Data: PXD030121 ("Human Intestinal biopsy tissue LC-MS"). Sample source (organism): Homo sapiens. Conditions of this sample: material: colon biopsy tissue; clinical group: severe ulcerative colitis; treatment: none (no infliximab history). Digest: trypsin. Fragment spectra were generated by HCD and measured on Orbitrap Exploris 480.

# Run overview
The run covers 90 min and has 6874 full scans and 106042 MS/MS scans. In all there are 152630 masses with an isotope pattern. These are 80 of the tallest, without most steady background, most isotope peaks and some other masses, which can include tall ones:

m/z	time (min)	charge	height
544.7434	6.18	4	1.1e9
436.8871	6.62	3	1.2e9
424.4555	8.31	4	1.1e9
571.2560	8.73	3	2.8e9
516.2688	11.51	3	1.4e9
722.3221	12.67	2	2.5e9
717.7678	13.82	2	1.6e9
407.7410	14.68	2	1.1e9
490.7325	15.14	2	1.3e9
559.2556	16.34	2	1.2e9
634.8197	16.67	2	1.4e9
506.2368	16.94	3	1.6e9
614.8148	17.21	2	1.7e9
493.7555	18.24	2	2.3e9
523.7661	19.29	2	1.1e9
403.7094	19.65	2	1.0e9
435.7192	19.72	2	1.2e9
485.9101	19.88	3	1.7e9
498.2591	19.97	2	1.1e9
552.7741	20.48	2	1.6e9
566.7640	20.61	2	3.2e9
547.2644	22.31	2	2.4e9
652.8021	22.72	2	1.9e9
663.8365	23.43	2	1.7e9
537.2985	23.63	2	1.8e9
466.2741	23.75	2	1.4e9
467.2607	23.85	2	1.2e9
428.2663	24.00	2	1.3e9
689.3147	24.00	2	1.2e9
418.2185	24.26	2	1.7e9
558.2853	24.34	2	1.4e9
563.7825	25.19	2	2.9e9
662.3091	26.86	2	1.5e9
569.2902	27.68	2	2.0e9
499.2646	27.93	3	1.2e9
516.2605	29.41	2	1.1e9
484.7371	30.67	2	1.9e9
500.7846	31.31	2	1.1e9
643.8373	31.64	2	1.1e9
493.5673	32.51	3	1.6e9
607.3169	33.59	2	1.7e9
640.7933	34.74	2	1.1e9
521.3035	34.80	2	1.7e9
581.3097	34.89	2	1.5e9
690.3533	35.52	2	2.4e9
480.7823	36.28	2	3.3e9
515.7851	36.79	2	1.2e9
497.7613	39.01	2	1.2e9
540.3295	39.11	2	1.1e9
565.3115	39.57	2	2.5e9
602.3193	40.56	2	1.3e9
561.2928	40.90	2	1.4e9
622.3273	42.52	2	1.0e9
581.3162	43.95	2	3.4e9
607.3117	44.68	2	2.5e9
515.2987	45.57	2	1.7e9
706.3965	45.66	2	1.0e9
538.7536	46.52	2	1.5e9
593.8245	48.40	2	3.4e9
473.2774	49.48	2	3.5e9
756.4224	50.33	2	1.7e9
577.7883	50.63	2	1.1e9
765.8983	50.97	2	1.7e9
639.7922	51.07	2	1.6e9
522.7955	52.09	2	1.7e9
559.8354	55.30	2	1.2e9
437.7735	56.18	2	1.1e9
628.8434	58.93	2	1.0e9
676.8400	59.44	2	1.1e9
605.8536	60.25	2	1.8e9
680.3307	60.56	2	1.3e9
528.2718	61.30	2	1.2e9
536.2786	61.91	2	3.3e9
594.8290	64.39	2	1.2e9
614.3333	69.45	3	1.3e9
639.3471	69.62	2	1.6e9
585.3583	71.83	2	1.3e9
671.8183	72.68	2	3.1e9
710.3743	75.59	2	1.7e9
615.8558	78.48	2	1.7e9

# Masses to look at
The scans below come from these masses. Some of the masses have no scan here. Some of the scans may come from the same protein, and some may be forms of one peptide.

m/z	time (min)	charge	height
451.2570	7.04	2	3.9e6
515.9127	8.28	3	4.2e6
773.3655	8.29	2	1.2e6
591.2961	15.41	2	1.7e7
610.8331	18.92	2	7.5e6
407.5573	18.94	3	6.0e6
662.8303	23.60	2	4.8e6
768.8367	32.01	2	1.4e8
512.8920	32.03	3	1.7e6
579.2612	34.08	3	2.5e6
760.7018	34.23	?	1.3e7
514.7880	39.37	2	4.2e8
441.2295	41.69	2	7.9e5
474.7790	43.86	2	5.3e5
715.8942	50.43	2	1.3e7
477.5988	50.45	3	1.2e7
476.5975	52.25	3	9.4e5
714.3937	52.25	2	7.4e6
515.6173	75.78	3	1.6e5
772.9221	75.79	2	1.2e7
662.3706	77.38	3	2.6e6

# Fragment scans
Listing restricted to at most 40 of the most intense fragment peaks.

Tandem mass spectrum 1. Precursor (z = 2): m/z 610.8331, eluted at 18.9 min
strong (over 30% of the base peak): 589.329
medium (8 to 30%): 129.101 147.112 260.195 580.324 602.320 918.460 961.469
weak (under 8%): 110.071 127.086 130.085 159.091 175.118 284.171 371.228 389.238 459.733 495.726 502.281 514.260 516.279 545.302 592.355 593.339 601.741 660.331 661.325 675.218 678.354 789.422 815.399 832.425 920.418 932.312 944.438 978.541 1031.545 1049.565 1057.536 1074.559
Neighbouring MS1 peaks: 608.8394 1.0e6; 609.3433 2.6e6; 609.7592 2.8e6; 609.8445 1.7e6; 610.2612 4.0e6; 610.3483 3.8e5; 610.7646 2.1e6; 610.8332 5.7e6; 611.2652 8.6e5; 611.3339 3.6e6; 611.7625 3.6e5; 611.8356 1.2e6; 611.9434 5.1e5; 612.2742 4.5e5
Peak assignments:
ion	m/z
y(1)	147.112
y(2)	260.195
y(3)	389.238
b(4)	514.260
b(5)	661.325
b(6)	832.425
b(7)	961.469
b(8)	1074.559
y(1)-H2O	129.101
y(1)-NH3	130.085
y(3)-H2O	371.228
b(6)-NH3	815.399
b(7)-NH3	944.438
b(8)-NH3	1057.536
prec-NH3^2	602.320
Top hit: VREEFK[Carbamyl]ELK 90%
Protein: Prelamin-A/C (LMNA, P02545)

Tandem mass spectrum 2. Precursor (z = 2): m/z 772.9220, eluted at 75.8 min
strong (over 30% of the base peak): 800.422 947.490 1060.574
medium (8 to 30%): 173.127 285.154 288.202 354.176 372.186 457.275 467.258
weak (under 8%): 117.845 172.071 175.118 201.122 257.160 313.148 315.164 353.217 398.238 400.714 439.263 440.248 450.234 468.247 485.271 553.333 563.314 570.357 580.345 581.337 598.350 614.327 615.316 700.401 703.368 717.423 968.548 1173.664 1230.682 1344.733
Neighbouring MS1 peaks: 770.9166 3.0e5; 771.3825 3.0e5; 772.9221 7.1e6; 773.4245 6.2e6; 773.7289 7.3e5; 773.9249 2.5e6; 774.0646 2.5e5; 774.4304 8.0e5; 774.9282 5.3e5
Peak assignments:
ion	m/z
y(1)	175.118
y(2)	288.202
y(7)	703.368
y(8)	800.422
y(8)^2	400.714
y(9)	947.490
y(10)	1060.574
y(11)	1173.664
y(12)	1230.682
y(13)	1344.733
b(2)	201.122
b(3)	315.164
b(4)	372.186
b(5)	485.271
b(6)	598.350
b(4)-H2O	354.176
b(5)-H2O	467.258
b(5)-NH3	468.247
b(6)-H2O	580.345
a(2)	173.127
a(5)	457.275
a(6)	570.357
internal-NG	172.071
internal-ING	285.154
internal-INGI	398.238
Top hit: SINGILFPGGSVDLR 99%
Protein: Gamma-glutamyl hydrolase (GGH, Q92820)

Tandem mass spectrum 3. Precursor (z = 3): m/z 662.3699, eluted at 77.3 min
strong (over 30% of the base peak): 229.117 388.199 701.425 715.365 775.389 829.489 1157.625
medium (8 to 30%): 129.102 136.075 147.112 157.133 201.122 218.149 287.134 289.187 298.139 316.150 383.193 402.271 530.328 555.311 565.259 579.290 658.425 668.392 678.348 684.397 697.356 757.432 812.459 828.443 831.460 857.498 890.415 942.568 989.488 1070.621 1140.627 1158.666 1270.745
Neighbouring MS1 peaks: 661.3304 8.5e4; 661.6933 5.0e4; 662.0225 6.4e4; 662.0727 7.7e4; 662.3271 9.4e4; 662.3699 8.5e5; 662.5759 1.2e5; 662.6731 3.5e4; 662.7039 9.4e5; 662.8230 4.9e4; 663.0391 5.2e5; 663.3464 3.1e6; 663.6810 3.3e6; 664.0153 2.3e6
Peak assignments:
ion	m/z
y(1)	147.112
y(2)	218.149
y(3)	289.187
y(4)	402.271
y(5)	530.328
y(6)	701.425
y(7)	829.489
y(8)	942.568
y(9)	1070.621
y(11)	1270.745
b(2)	229.117
b(3)	316.150
b(7)	715.365
b(8)	828.443
y(1)-H2O	129.102
y(6)-NH3	684.397
y(7)-NH3	812.459
y(10)-NH3	1140.627
b(3)-H2O	298.139
b(7)-H2O	697.356
a(2)	201.122
internal-SAQ	287.134
Top hit: IDSLSAQLSQLQK[Carbamyl]QLAAK 90%
Protein: Prelamin-A/C (LMNA, P02545)

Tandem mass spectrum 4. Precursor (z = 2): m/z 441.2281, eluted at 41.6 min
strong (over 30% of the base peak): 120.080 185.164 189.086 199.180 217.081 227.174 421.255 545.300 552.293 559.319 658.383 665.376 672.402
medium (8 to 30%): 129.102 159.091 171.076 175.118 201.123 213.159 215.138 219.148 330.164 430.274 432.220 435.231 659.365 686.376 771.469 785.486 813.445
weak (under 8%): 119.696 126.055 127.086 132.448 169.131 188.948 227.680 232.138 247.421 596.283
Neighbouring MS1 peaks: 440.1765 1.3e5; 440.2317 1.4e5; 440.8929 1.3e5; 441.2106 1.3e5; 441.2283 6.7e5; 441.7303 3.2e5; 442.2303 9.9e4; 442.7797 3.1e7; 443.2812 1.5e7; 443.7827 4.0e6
Peak assignments:
ion	m/z
y(1)	175.118
y(3)	421.255
y(4)	552.293
y(5)	665.376
b(2)	217.081
b(3)	330.164
a(2)	189.086
prec-H2O^2	432.220
immonium F	120.080
Top hit: SELMFVR 95%
Protein: Sushi, von Willebrand factor type A, EGF and pentraxin domain-containing protein 1 (SVEP1, Q4LDE5)

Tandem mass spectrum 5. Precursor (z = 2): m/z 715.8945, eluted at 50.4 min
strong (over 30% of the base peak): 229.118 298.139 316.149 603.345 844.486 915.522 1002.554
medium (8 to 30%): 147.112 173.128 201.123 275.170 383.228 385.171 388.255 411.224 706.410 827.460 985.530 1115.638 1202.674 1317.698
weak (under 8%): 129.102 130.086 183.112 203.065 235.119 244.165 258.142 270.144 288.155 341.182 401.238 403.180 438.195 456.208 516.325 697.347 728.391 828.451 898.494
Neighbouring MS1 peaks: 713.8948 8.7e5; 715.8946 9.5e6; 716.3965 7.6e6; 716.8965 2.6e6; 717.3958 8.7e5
Relative to scan 3, this peptide measures about 554.31 Da lighter. Recurring here: scan 3's b(2), b(3), b(8) and y(1). Shifted by that mass: that scan's y(7) to 275.170 (y(2) here), y(8) to 388.255 (y(3) here).
Peak assignments:
ion	m/z
y(1)	147.112
y(2)	275.170
y(3)	388.255
y(5)	603.345
y(7)	844.486
y(8)	915.522
y(9)	1002.554
y(10)	1115.638
y(11)	1202.674
y(12)	1317.698
b(2)	229.118
b(3)	316.149
b(8)	828.451
y(1)-H2O	129.102
y(1)-NH3	130.086
y(2)-NH3	258.142
y(7)-NH3	827.460
y(8)-NH3	898.494
y(9)-NH3	985.530
b(3)-H2O	298.139
b(4)-H2O	411.224
b(7)-H2O	697.347
a(2)	201.123
a(3)	288.155
internal-DS	203.065
internal-DSLS	403.180
Top hit: IDSLSAQLSQLQK 99%
Protein: Prelamin-A/C (LMNA, P02545)

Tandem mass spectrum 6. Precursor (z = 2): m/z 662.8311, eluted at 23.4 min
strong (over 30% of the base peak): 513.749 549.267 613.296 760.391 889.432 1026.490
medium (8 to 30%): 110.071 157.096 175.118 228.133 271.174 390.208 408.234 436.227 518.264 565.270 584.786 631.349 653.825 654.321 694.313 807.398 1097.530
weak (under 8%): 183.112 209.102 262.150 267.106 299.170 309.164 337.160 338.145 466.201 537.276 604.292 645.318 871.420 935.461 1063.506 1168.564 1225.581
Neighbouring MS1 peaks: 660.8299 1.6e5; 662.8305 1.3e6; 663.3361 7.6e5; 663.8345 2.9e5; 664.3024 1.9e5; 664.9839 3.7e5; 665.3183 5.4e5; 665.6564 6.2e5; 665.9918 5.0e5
Peak assignments:
ion	m/z
y(1)	175.118
y(2)	262.150
y(3)	390.208
y(4)	518.264
y(5)	631.349
y(6)	760.391
y(7)	889.432
y(8)	1026.490
y(8)^2	513.749
y(9)	1097.530
y(9)^2	549.267
y(10)	1168.564
y(10)^2	584.786
y(11)	1225.581
y(11)^2	613.296
b(2)	157.096
b(3)	228.133
b(4)	299.170
b(5)	436.227
b(6)	565.270
b(7)	694.313
b(8)	807.398
b(9)	935.461
b(10)	1063.506
y(7)-H2O	871.420
y(11)-H2O^2	604.292
a(4)	271.174
a(5)	408.234
a(6)	537.276
prec-H2O^2	653.825
prec-NH3^2	654.321
internal-AH	209.102
internal-HE	267.106
internal-GAAH	337.160
internal-AHE	338.145
immonium H	110.071
Top hit: VGAAHEELQQSR 99%
Protein: Prelamin-A/C (LMNA, P02545)

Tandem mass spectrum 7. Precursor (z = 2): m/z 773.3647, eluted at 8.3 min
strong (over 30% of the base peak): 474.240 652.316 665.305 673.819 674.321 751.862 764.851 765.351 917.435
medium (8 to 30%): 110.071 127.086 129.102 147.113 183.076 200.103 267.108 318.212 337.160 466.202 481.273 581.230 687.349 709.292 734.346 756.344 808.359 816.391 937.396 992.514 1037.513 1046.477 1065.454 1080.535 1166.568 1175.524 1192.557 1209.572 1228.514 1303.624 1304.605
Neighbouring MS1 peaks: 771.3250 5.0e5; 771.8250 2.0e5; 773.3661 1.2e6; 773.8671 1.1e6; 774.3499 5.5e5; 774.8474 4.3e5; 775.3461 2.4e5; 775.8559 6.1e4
Peak assignments:
ion	m/z
y(1)	147.113
y(2)	318.212
y(3)	481.273
y(8)	1080.535
y(9)	1209.572
y(10)^2	673.819
b(2)	200.103
b(3)	337.160
b(4)	466.202
b(5)	581.230
b(6)	709.292
b(7)	808.359
b(8)	937.396
b(9)	1065.454
b(10)	1228.514
y(1)-H2O	129.102
y(9)-NH3	1192.557
y(10)-NH3^2	665.305
b(2)-NH3	183.076
prec-NH3^2	764.851
immonium H	110.071
y(10)^2 isotope	674.321
prec-NH3^2 isotope	765.351
Top hit: AQHEDQVEQYK[Carbamyl]K 90%
Protein: Prelamin-A/C (LMNA, P02545)

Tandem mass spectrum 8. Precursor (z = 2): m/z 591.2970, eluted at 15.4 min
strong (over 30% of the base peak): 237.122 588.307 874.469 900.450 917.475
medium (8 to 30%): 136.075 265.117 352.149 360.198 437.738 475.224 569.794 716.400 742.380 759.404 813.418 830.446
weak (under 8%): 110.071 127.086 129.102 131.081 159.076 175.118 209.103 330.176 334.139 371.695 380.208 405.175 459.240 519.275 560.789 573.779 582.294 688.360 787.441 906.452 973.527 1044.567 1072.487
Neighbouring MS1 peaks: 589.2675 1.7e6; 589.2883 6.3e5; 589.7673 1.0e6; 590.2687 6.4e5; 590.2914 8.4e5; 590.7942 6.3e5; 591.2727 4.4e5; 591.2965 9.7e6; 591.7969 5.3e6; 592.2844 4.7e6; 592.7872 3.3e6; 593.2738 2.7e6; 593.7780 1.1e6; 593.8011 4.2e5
Peak assignments:
ion	m/z
y(1)	175.118
y(3)	360.198
y(4)	475.224
y(5)	588.307
y(6)	759.404
y(6)^2	380.208
y(7)	830.446
y(8)	917.475
y(8)^2	459.240
b(2)	265.117
b(3)	352.149
y(6)-NH3	742.380
y(6)-NH3^2	371.695
y(7)-NH3	813.418
y(8)-NH3	900.450
b(3)-H2O	334.139
b(4)-H2O	405.175
a(2)	237.122
prec-H2O^2	582.294
internal-SA-CO	131.081
internal-SA	159.076
internal-SAK[Carbamyl]	330.176
immonium Y	136.075
Top hit: TYSAK[Carbamyl]LDNAR 90%
Protein: Prelamin-A/C (LMNA, P02545)

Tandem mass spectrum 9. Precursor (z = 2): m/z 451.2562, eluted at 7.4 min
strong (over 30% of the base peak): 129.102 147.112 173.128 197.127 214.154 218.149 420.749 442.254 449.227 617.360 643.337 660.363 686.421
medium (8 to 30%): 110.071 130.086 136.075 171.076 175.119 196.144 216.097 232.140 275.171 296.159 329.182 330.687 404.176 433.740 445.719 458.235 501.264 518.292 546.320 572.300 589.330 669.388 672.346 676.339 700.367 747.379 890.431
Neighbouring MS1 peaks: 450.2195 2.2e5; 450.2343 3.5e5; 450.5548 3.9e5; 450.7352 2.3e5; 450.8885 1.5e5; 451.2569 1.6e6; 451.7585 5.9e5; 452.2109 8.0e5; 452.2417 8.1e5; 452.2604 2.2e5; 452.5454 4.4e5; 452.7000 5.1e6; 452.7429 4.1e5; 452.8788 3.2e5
Peak assignments:
ion	m/z
y(1)	147.112
y(2)	218.149
y(4)	518.292
y(5)	589.330
y(6)	660.363
y(6)^2	330.687
y(1)-H2O	129.102
y(1)-NH3	130.086
y(3)-H2O	329.182
y(4)-NH3	501.264
y(5)-NH3	572.300
y(6)-NH3	643.337
b(3)-NH3	296.159
a(2)	214.154
prec-H2O^2	442.254
Top hit: QLAAK[Carbamyl]EAK 90%
Protein: Prelamin-A/C (LMNA, P02545)

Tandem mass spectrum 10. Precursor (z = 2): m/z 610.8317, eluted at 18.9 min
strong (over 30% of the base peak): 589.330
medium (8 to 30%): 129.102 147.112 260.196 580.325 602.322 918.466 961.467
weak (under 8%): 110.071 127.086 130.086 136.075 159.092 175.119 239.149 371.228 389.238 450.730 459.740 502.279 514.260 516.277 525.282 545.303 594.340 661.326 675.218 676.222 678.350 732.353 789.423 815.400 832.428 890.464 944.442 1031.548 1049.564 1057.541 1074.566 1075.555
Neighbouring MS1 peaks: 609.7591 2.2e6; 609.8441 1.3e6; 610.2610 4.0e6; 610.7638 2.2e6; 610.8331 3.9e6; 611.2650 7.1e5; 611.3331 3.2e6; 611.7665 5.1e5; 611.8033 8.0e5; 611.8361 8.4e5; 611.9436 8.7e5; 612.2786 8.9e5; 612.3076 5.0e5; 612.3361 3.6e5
The same precursor as scan 1 and at about the same time. Shared peaks include that scan's b(4), b(5), b(6), b(7), y(1), y(2) and y(3).
Peak assignments:
ion	m/z
y(1)	147.112
y(2)	260.196
y(3)	389.238
b(4)	514.260
b(5)	661.326
b(6)	832.428
b(7)	961.467
y(1)-H2O	129.102
y(1)-NH3	130.086
y(3)-H2O	371.228
b(2)-NH3	239.149
b(6)-NH3	815.400
b(7)-NH3	944.442
prec-NH3^2	602.322
Top hit: VREEFK[Carbamyl]ELK 90%
Protein: Prelamin-A/C (LMNA, P02545)

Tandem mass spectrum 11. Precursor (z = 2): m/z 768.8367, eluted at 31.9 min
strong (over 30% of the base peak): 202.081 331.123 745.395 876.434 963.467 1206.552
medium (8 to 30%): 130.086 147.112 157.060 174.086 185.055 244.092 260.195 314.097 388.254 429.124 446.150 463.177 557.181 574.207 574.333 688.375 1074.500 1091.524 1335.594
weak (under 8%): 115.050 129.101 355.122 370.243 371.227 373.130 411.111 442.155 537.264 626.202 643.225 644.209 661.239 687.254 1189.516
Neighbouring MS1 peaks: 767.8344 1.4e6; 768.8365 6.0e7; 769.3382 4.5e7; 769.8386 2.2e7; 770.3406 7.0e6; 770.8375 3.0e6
Peak assignments:
ion	m/z
y(1)	147.112
y(2)	260.195
y(3)	388.254
y(4)	574.333
y(5)	688.375
y(6)	745.395
y(7)	876.434
y(8)	963.467
y(9)	1091.524
y(10)	1206.552
y(11)	1335.594
b(2)	202.081
b(3)	331.123
b(4)	446.150
b(5)	574.207
b(6)	661.239
y(1)-H2O	129.101
y(1)-NH3	130.086
y(3)-H2O	370.243
y(3)-NH3	371.227
y(9)-NH3	1074.500
y(9)-H2O^2	537.264
y(10)-NH3	1189.516
b(2)-NH3	185.055
b(3)-NH3	314.097
b(4)-NH3	429.124
b(5)-NH3	557.181
b(6)-H2O	643.225
b(6)-NH3	644.209
a(2)	174.086
internal-NE	244.092
internal-EDQ-H2O	355.122
internal-EDQ	373.130
Top hit: SNEDQSMGNWQIK 99%
Protein: Prelamin-A/C (LMNA, P02545)

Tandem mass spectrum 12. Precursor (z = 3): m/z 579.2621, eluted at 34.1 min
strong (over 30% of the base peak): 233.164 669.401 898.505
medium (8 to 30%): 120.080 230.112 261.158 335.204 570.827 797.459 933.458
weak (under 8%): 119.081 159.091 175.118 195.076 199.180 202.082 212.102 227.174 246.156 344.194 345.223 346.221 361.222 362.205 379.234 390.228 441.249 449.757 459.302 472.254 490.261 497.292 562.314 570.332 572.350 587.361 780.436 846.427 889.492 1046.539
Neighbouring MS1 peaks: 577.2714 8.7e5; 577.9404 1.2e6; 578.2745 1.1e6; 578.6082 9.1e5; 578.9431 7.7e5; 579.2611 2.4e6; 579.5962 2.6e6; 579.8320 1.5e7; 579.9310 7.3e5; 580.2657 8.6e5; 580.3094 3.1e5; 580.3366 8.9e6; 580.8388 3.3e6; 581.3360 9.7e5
Peak assignments:
ion	m/z
y(1)	175.118
y(2)	346.221
y(3)	459.302
y(4)	587.361
b(2)	202.082
y(4)-NH3	570.332
immonium W	159.091
Top hit: SNEDQSMGNWQIK[Carbamyl]R 40% / another sequence or form 60%
Protein: Prelamin-A/C (LMNA, P02545), if the peptide is right

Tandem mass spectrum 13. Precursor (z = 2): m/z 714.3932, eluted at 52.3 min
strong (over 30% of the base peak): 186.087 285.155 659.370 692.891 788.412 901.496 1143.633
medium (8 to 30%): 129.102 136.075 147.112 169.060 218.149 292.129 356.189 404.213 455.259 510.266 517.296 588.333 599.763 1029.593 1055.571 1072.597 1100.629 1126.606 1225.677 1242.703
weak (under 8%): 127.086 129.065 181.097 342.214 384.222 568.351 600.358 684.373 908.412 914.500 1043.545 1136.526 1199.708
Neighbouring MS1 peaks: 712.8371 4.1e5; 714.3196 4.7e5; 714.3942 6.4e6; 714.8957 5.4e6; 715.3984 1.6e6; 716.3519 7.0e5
Peak assignments:
ion	m/z
y(1)	147.112
y(2)	218.149
y(4)	404.213
y(5)	517.296
y(6)	588.333
y(7)	659.370
y(8)	788.412
y(9)	901.496
y(10)	1072.597
y(11)	1143.633
y(12)	1242.703
b(2)	186.087
b(3)	285.155
b(4)	356.189
y(1)-H2O	129.102
y(10)-NH3	1055.571
y(11)-NH3	1126.606
y(12)-NH3	1225.677
b(2)-NH3	169.060
b(5)-NH3	510.266
internal-VAK[Carbamyl]	342.214
Top hit: GQVAK[Carbamyl]LEAALGEAK 90%
Protein: Prelamin-A/C (LMNA, P02545)

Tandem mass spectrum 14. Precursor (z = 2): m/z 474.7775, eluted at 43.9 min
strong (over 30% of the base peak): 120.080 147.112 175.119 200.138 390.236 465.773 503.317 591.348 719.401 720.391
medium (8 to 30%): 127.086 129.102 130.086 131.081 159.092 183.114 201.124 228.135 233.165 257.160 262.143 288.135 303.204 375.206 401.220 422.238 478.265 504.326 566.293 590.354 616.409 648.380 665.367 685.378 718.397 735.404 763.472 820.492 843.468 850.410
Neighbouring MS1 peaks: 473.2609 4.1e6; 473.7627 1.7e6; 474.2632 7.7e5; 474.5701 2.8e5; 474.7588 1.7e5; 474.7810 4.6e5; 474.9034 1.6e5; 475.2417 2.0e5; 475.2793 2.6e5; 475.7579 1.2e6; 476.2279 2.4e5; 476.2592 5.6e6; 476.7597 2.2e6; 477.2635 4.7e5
Peak assignments:
ion	m/z
y(1)	147.112
y(3)	303.204
y(4)	390.236
y(5)	503.317
y(6)	616.409
y(7)	763.472
y(8)	820.492
y(1)-H2O	129.102
y(1)-NH3	130.086
b(7)-H2O	685.378
prec-H2O^2	465.773
immonium F	120.080
Top hit: QGFILSGVK 99%
Protein: Sushi, von Willebrand factor type A, EGF and pentraxin domain-containing protein 1 (SVEP1, Q4LDE5)

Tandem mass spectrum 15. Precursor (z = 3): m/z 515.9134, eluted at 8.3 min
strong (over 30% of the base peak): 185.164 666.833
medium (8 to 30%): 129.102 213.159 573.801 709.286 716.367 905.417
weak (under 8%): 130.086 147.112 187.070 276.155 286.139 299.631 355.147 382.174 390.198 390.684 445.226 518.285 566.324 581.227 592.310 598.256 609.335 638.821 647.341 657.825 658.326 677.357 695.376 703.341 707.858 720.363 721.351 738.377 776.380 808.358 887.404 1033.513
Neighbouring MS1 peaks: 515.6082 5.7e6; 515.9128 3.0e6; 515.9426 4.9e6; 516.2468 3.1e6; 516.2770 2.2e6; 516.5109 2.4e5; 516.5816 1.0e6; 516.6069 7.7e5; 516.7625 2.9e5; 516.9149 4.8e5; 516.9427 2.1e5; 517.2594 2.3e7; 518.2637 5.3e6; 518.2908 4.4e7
Peak assignments:
ion	m/z
y(1)	147.112
y(4)	609.335
y(5)	738.377
b(5)	581.227
b(6)	709.286
b(6)^2	355.147
b(7)	808.358
y(1)-H2O	129.102
y(1)-NH3	130.086
y(4)-NH3	592.310
y(5)-H2O	720.363
y(5)-NH3	721.351
Top hit: AQHEDQVEQYK[Carbamyl]K 40% / another sequence or form 60%
Protein: Prelamin-A/C (LMNA, P02545), if the peptide is right

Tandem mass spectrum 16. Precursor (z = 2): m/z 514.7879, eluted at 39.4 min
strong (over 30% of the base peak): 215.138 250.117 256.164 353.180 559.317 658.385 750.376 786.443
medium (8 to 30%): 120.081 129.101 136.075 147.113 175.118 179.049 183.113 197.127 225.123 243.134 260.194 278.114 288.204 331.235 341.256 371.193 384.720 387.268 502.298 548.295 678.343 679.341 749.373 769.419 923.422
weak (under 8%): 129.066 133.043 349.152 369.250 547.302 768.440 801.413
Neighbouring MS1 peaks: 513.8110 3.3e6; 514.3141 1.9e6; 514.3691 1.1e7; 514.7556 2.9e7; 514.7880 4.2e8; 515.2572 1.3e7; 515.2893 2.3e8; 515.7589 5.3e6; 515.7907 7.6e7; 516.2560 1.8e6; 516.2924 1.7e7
Peak assignments:
ion	m/z
y(1)	175.118
y(2)	288.204
y(3)	387.268
y(4)	502.298
y(5)	559.317
y(6)	658.385
y(7)	786.443
b(2)	243.134
b(3)	371.193
y(7)-H2O	768.440
y(7)-NH3	769.419
y(7)-H2O^2	384.720
b(2)-H2O	225.123
b(3)-H2O	353.180
a(2)	215.138
Top hit: EIQVGDVIR 99%
Protein: Phospholipid-transporting ATPase IC (ATP8B1, O43520)

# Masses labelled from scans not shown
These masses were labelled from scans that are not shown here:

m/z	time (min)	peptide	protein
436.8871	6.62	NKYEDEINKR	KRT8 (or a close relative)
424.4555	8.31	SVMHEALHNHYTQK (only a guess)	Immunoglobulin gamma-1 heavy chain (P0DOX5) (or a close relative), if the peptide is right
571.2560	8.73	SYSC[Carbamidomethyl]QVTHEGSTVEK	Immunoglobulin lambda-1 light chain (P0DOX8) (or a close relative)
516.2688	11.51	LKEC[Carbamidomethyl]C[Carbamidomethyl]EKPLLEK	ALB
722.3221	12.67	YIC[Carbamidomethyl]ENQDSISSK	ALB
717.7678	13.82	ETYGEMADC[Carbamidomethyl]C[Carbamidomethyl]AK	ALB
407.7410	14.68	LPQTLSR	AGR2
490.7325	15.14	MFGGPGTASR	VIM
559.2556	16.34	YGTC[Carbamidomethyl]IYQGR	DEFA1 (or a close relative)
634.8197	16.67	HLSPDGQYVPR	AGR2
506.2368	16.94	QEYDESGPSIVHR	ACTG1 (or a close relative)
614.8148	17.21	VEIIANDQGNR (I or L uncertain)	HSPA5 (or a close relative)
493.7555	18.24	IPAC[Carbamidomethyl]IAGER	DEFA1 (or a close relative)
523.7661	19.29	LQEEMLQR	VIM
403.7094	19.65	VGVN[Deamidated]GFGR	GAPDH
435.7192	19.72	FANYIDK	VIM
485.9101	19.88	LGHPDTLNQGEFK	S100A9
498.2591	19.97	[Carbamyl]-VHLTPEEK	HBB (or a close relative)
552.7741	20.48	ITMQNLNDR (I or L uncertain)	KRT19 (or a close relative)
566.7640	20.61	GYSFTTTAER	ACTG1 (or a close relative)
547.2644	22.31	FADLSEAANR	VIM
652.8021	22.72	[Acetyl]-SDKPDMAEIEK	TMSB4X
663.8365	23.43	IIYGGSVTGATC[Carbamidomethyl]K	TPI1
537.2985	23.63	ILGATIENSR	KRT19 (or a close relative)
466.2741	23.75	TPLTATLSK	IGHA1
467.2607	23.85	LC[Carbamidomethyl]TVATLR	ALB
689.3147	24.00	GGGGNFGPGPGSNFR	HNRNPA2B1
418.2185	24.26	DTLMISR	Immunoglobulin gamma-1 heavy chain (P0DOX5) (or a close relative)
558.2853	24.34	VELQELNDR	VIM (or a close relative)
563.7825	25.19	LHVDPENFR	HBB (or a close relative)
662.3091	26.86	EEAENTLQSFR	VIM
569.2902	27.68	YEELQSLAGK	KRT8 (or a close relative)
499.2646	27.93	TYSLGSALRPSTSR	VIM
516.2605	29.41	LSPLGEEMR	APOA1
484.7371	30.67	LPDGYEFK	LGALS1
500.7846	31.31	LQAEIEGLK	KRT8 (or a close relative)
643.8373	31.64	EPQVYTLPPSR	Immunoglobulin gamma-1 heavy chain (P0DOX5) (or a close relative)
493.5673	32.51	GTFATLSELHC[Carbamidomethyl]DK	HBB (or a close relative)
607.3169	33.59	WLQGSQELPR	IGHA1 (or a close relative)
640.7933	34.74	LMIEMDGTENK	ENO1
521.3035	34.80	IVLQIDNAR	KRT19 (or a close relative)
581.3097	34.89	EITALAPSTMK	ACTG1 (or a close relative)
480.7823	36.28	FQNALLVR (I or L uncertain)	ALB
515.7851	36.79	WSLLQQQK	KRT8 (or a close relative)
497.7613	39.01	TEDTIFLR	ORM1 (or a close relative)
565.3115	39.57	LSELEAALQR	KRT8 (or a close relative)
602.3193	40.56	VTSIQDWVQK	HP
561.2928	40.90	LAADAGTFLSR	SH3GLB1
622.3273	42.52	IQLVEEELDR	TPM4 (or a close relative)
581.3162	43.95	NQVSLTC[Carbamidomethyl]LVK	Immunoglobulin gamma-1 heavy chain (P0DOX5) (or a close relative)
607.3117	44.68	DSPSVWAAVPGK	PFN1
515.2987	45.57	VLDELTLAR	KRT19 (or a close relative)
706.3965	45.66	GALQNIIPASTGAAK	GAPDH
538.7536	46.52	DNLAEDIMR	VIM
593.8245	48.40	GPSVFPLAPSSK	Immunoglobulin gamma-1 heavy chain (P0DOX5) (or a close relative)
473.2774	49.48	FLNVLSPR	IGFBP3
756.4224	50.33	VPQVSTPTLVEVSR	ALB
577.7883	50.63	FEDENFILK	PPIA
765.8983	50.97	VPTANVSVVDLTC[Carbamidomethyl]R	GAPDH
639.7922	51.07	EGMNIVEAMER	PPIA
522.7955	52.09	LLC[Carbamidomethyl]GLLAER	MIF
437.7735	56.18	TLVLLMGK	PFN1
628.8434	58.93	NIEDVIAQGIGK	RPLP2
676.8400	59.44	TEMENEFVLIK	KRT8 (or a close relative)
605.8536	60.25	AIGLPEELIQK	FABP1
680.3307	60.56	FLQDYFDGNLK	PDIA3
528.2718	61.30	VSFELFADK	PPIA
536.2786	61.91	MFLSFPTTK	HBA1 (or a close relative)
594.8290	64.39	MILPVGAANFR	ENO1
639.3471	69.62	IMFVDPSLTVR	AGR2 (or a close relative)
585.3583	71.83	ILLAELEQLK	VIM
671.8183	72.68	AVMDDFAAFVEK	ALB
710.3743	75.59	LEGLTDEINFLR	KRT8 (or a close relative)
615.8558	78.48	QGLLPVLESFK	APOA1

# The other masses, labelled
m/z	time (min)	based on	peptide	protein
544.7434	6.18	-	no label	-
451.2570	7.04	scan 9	QLAAK[Carbamyl]EAK	LMNA
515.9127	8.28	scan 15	AQHEDQVEQYK[Carbamyl]K (only a guess)	LMNA, if the peptide is right
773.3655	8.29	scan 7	AQHEDQVEQYK[Carbamyl]K	LMNA
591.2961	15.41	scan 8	TYSAK[Carbamyl]LDNAR	LMNA
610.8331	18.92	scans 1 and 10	VREEFK[Carbamyl]ELK	LMNA
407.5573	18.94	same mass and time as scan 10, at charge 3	VREEFK[Carbamyl]ELK	LMNA
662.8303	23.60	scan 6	VGAAHEELQQSR	LMNA
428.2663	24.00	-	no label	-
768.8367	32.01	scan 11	SNEDQSMGNWQIK	LMNA
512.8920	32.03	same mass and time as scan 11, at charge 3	SNEDQSMGNWQIK	LMNA
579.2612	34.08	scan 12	SNEDQSMGNWQIK[Carbamyl]R (only a guess)	LMNA, if the peptide is right
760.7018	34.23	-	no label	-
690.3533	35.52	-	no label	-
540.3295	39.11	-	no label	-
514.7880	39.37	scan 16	EIQVGDVIR	ATP8B1
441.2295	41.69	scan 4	SELMFVR	SVEP1
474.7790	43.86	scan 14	QGFILSGVK	SVEP1
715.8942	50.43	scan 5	IDSLSAQLSQLQK	LMNA
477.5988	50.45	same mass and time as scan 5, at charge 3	IDSLSAQLSQLQK	LMNA
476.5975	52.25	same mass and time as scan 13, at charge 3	GQVAK[Carbamyl]LEAALGEAK	LMNA
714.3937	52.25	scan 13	GQVAK[Carbamyl]LEAALGEAK	LMNA
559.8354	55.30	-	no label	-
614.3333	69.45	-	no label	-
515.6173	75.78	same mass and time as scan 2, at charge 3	SINGILFPGGSVDLR	GGH
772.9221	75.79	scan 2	SINGILFPGGSVDLR	GGH
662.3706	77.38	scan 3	IDSLSAQLSQLQK[Carbamyl]QLAAK	LMNA

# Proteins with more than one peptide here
- Scans 1, 3, 5, 6, 7, 8, 9, 10, 11 and 13: 9 peptides of Prelamin-A/C (LMNA, P02545). These scans cover residues 109-117, 167-180, 250-261, 266-275, 285-296, 299-319 and 458-470 of its 664 residues. Scans 12 and 15 may belong here too.
- Scans 4 and 14: 2 peptides of Sushi, von Willebrand factor type A, EGF and pentraxin domain-containing protein 1 (SVEP1, Q4LDE5). These scans cover residues 101-107 and 531-539 of its 3571 residues.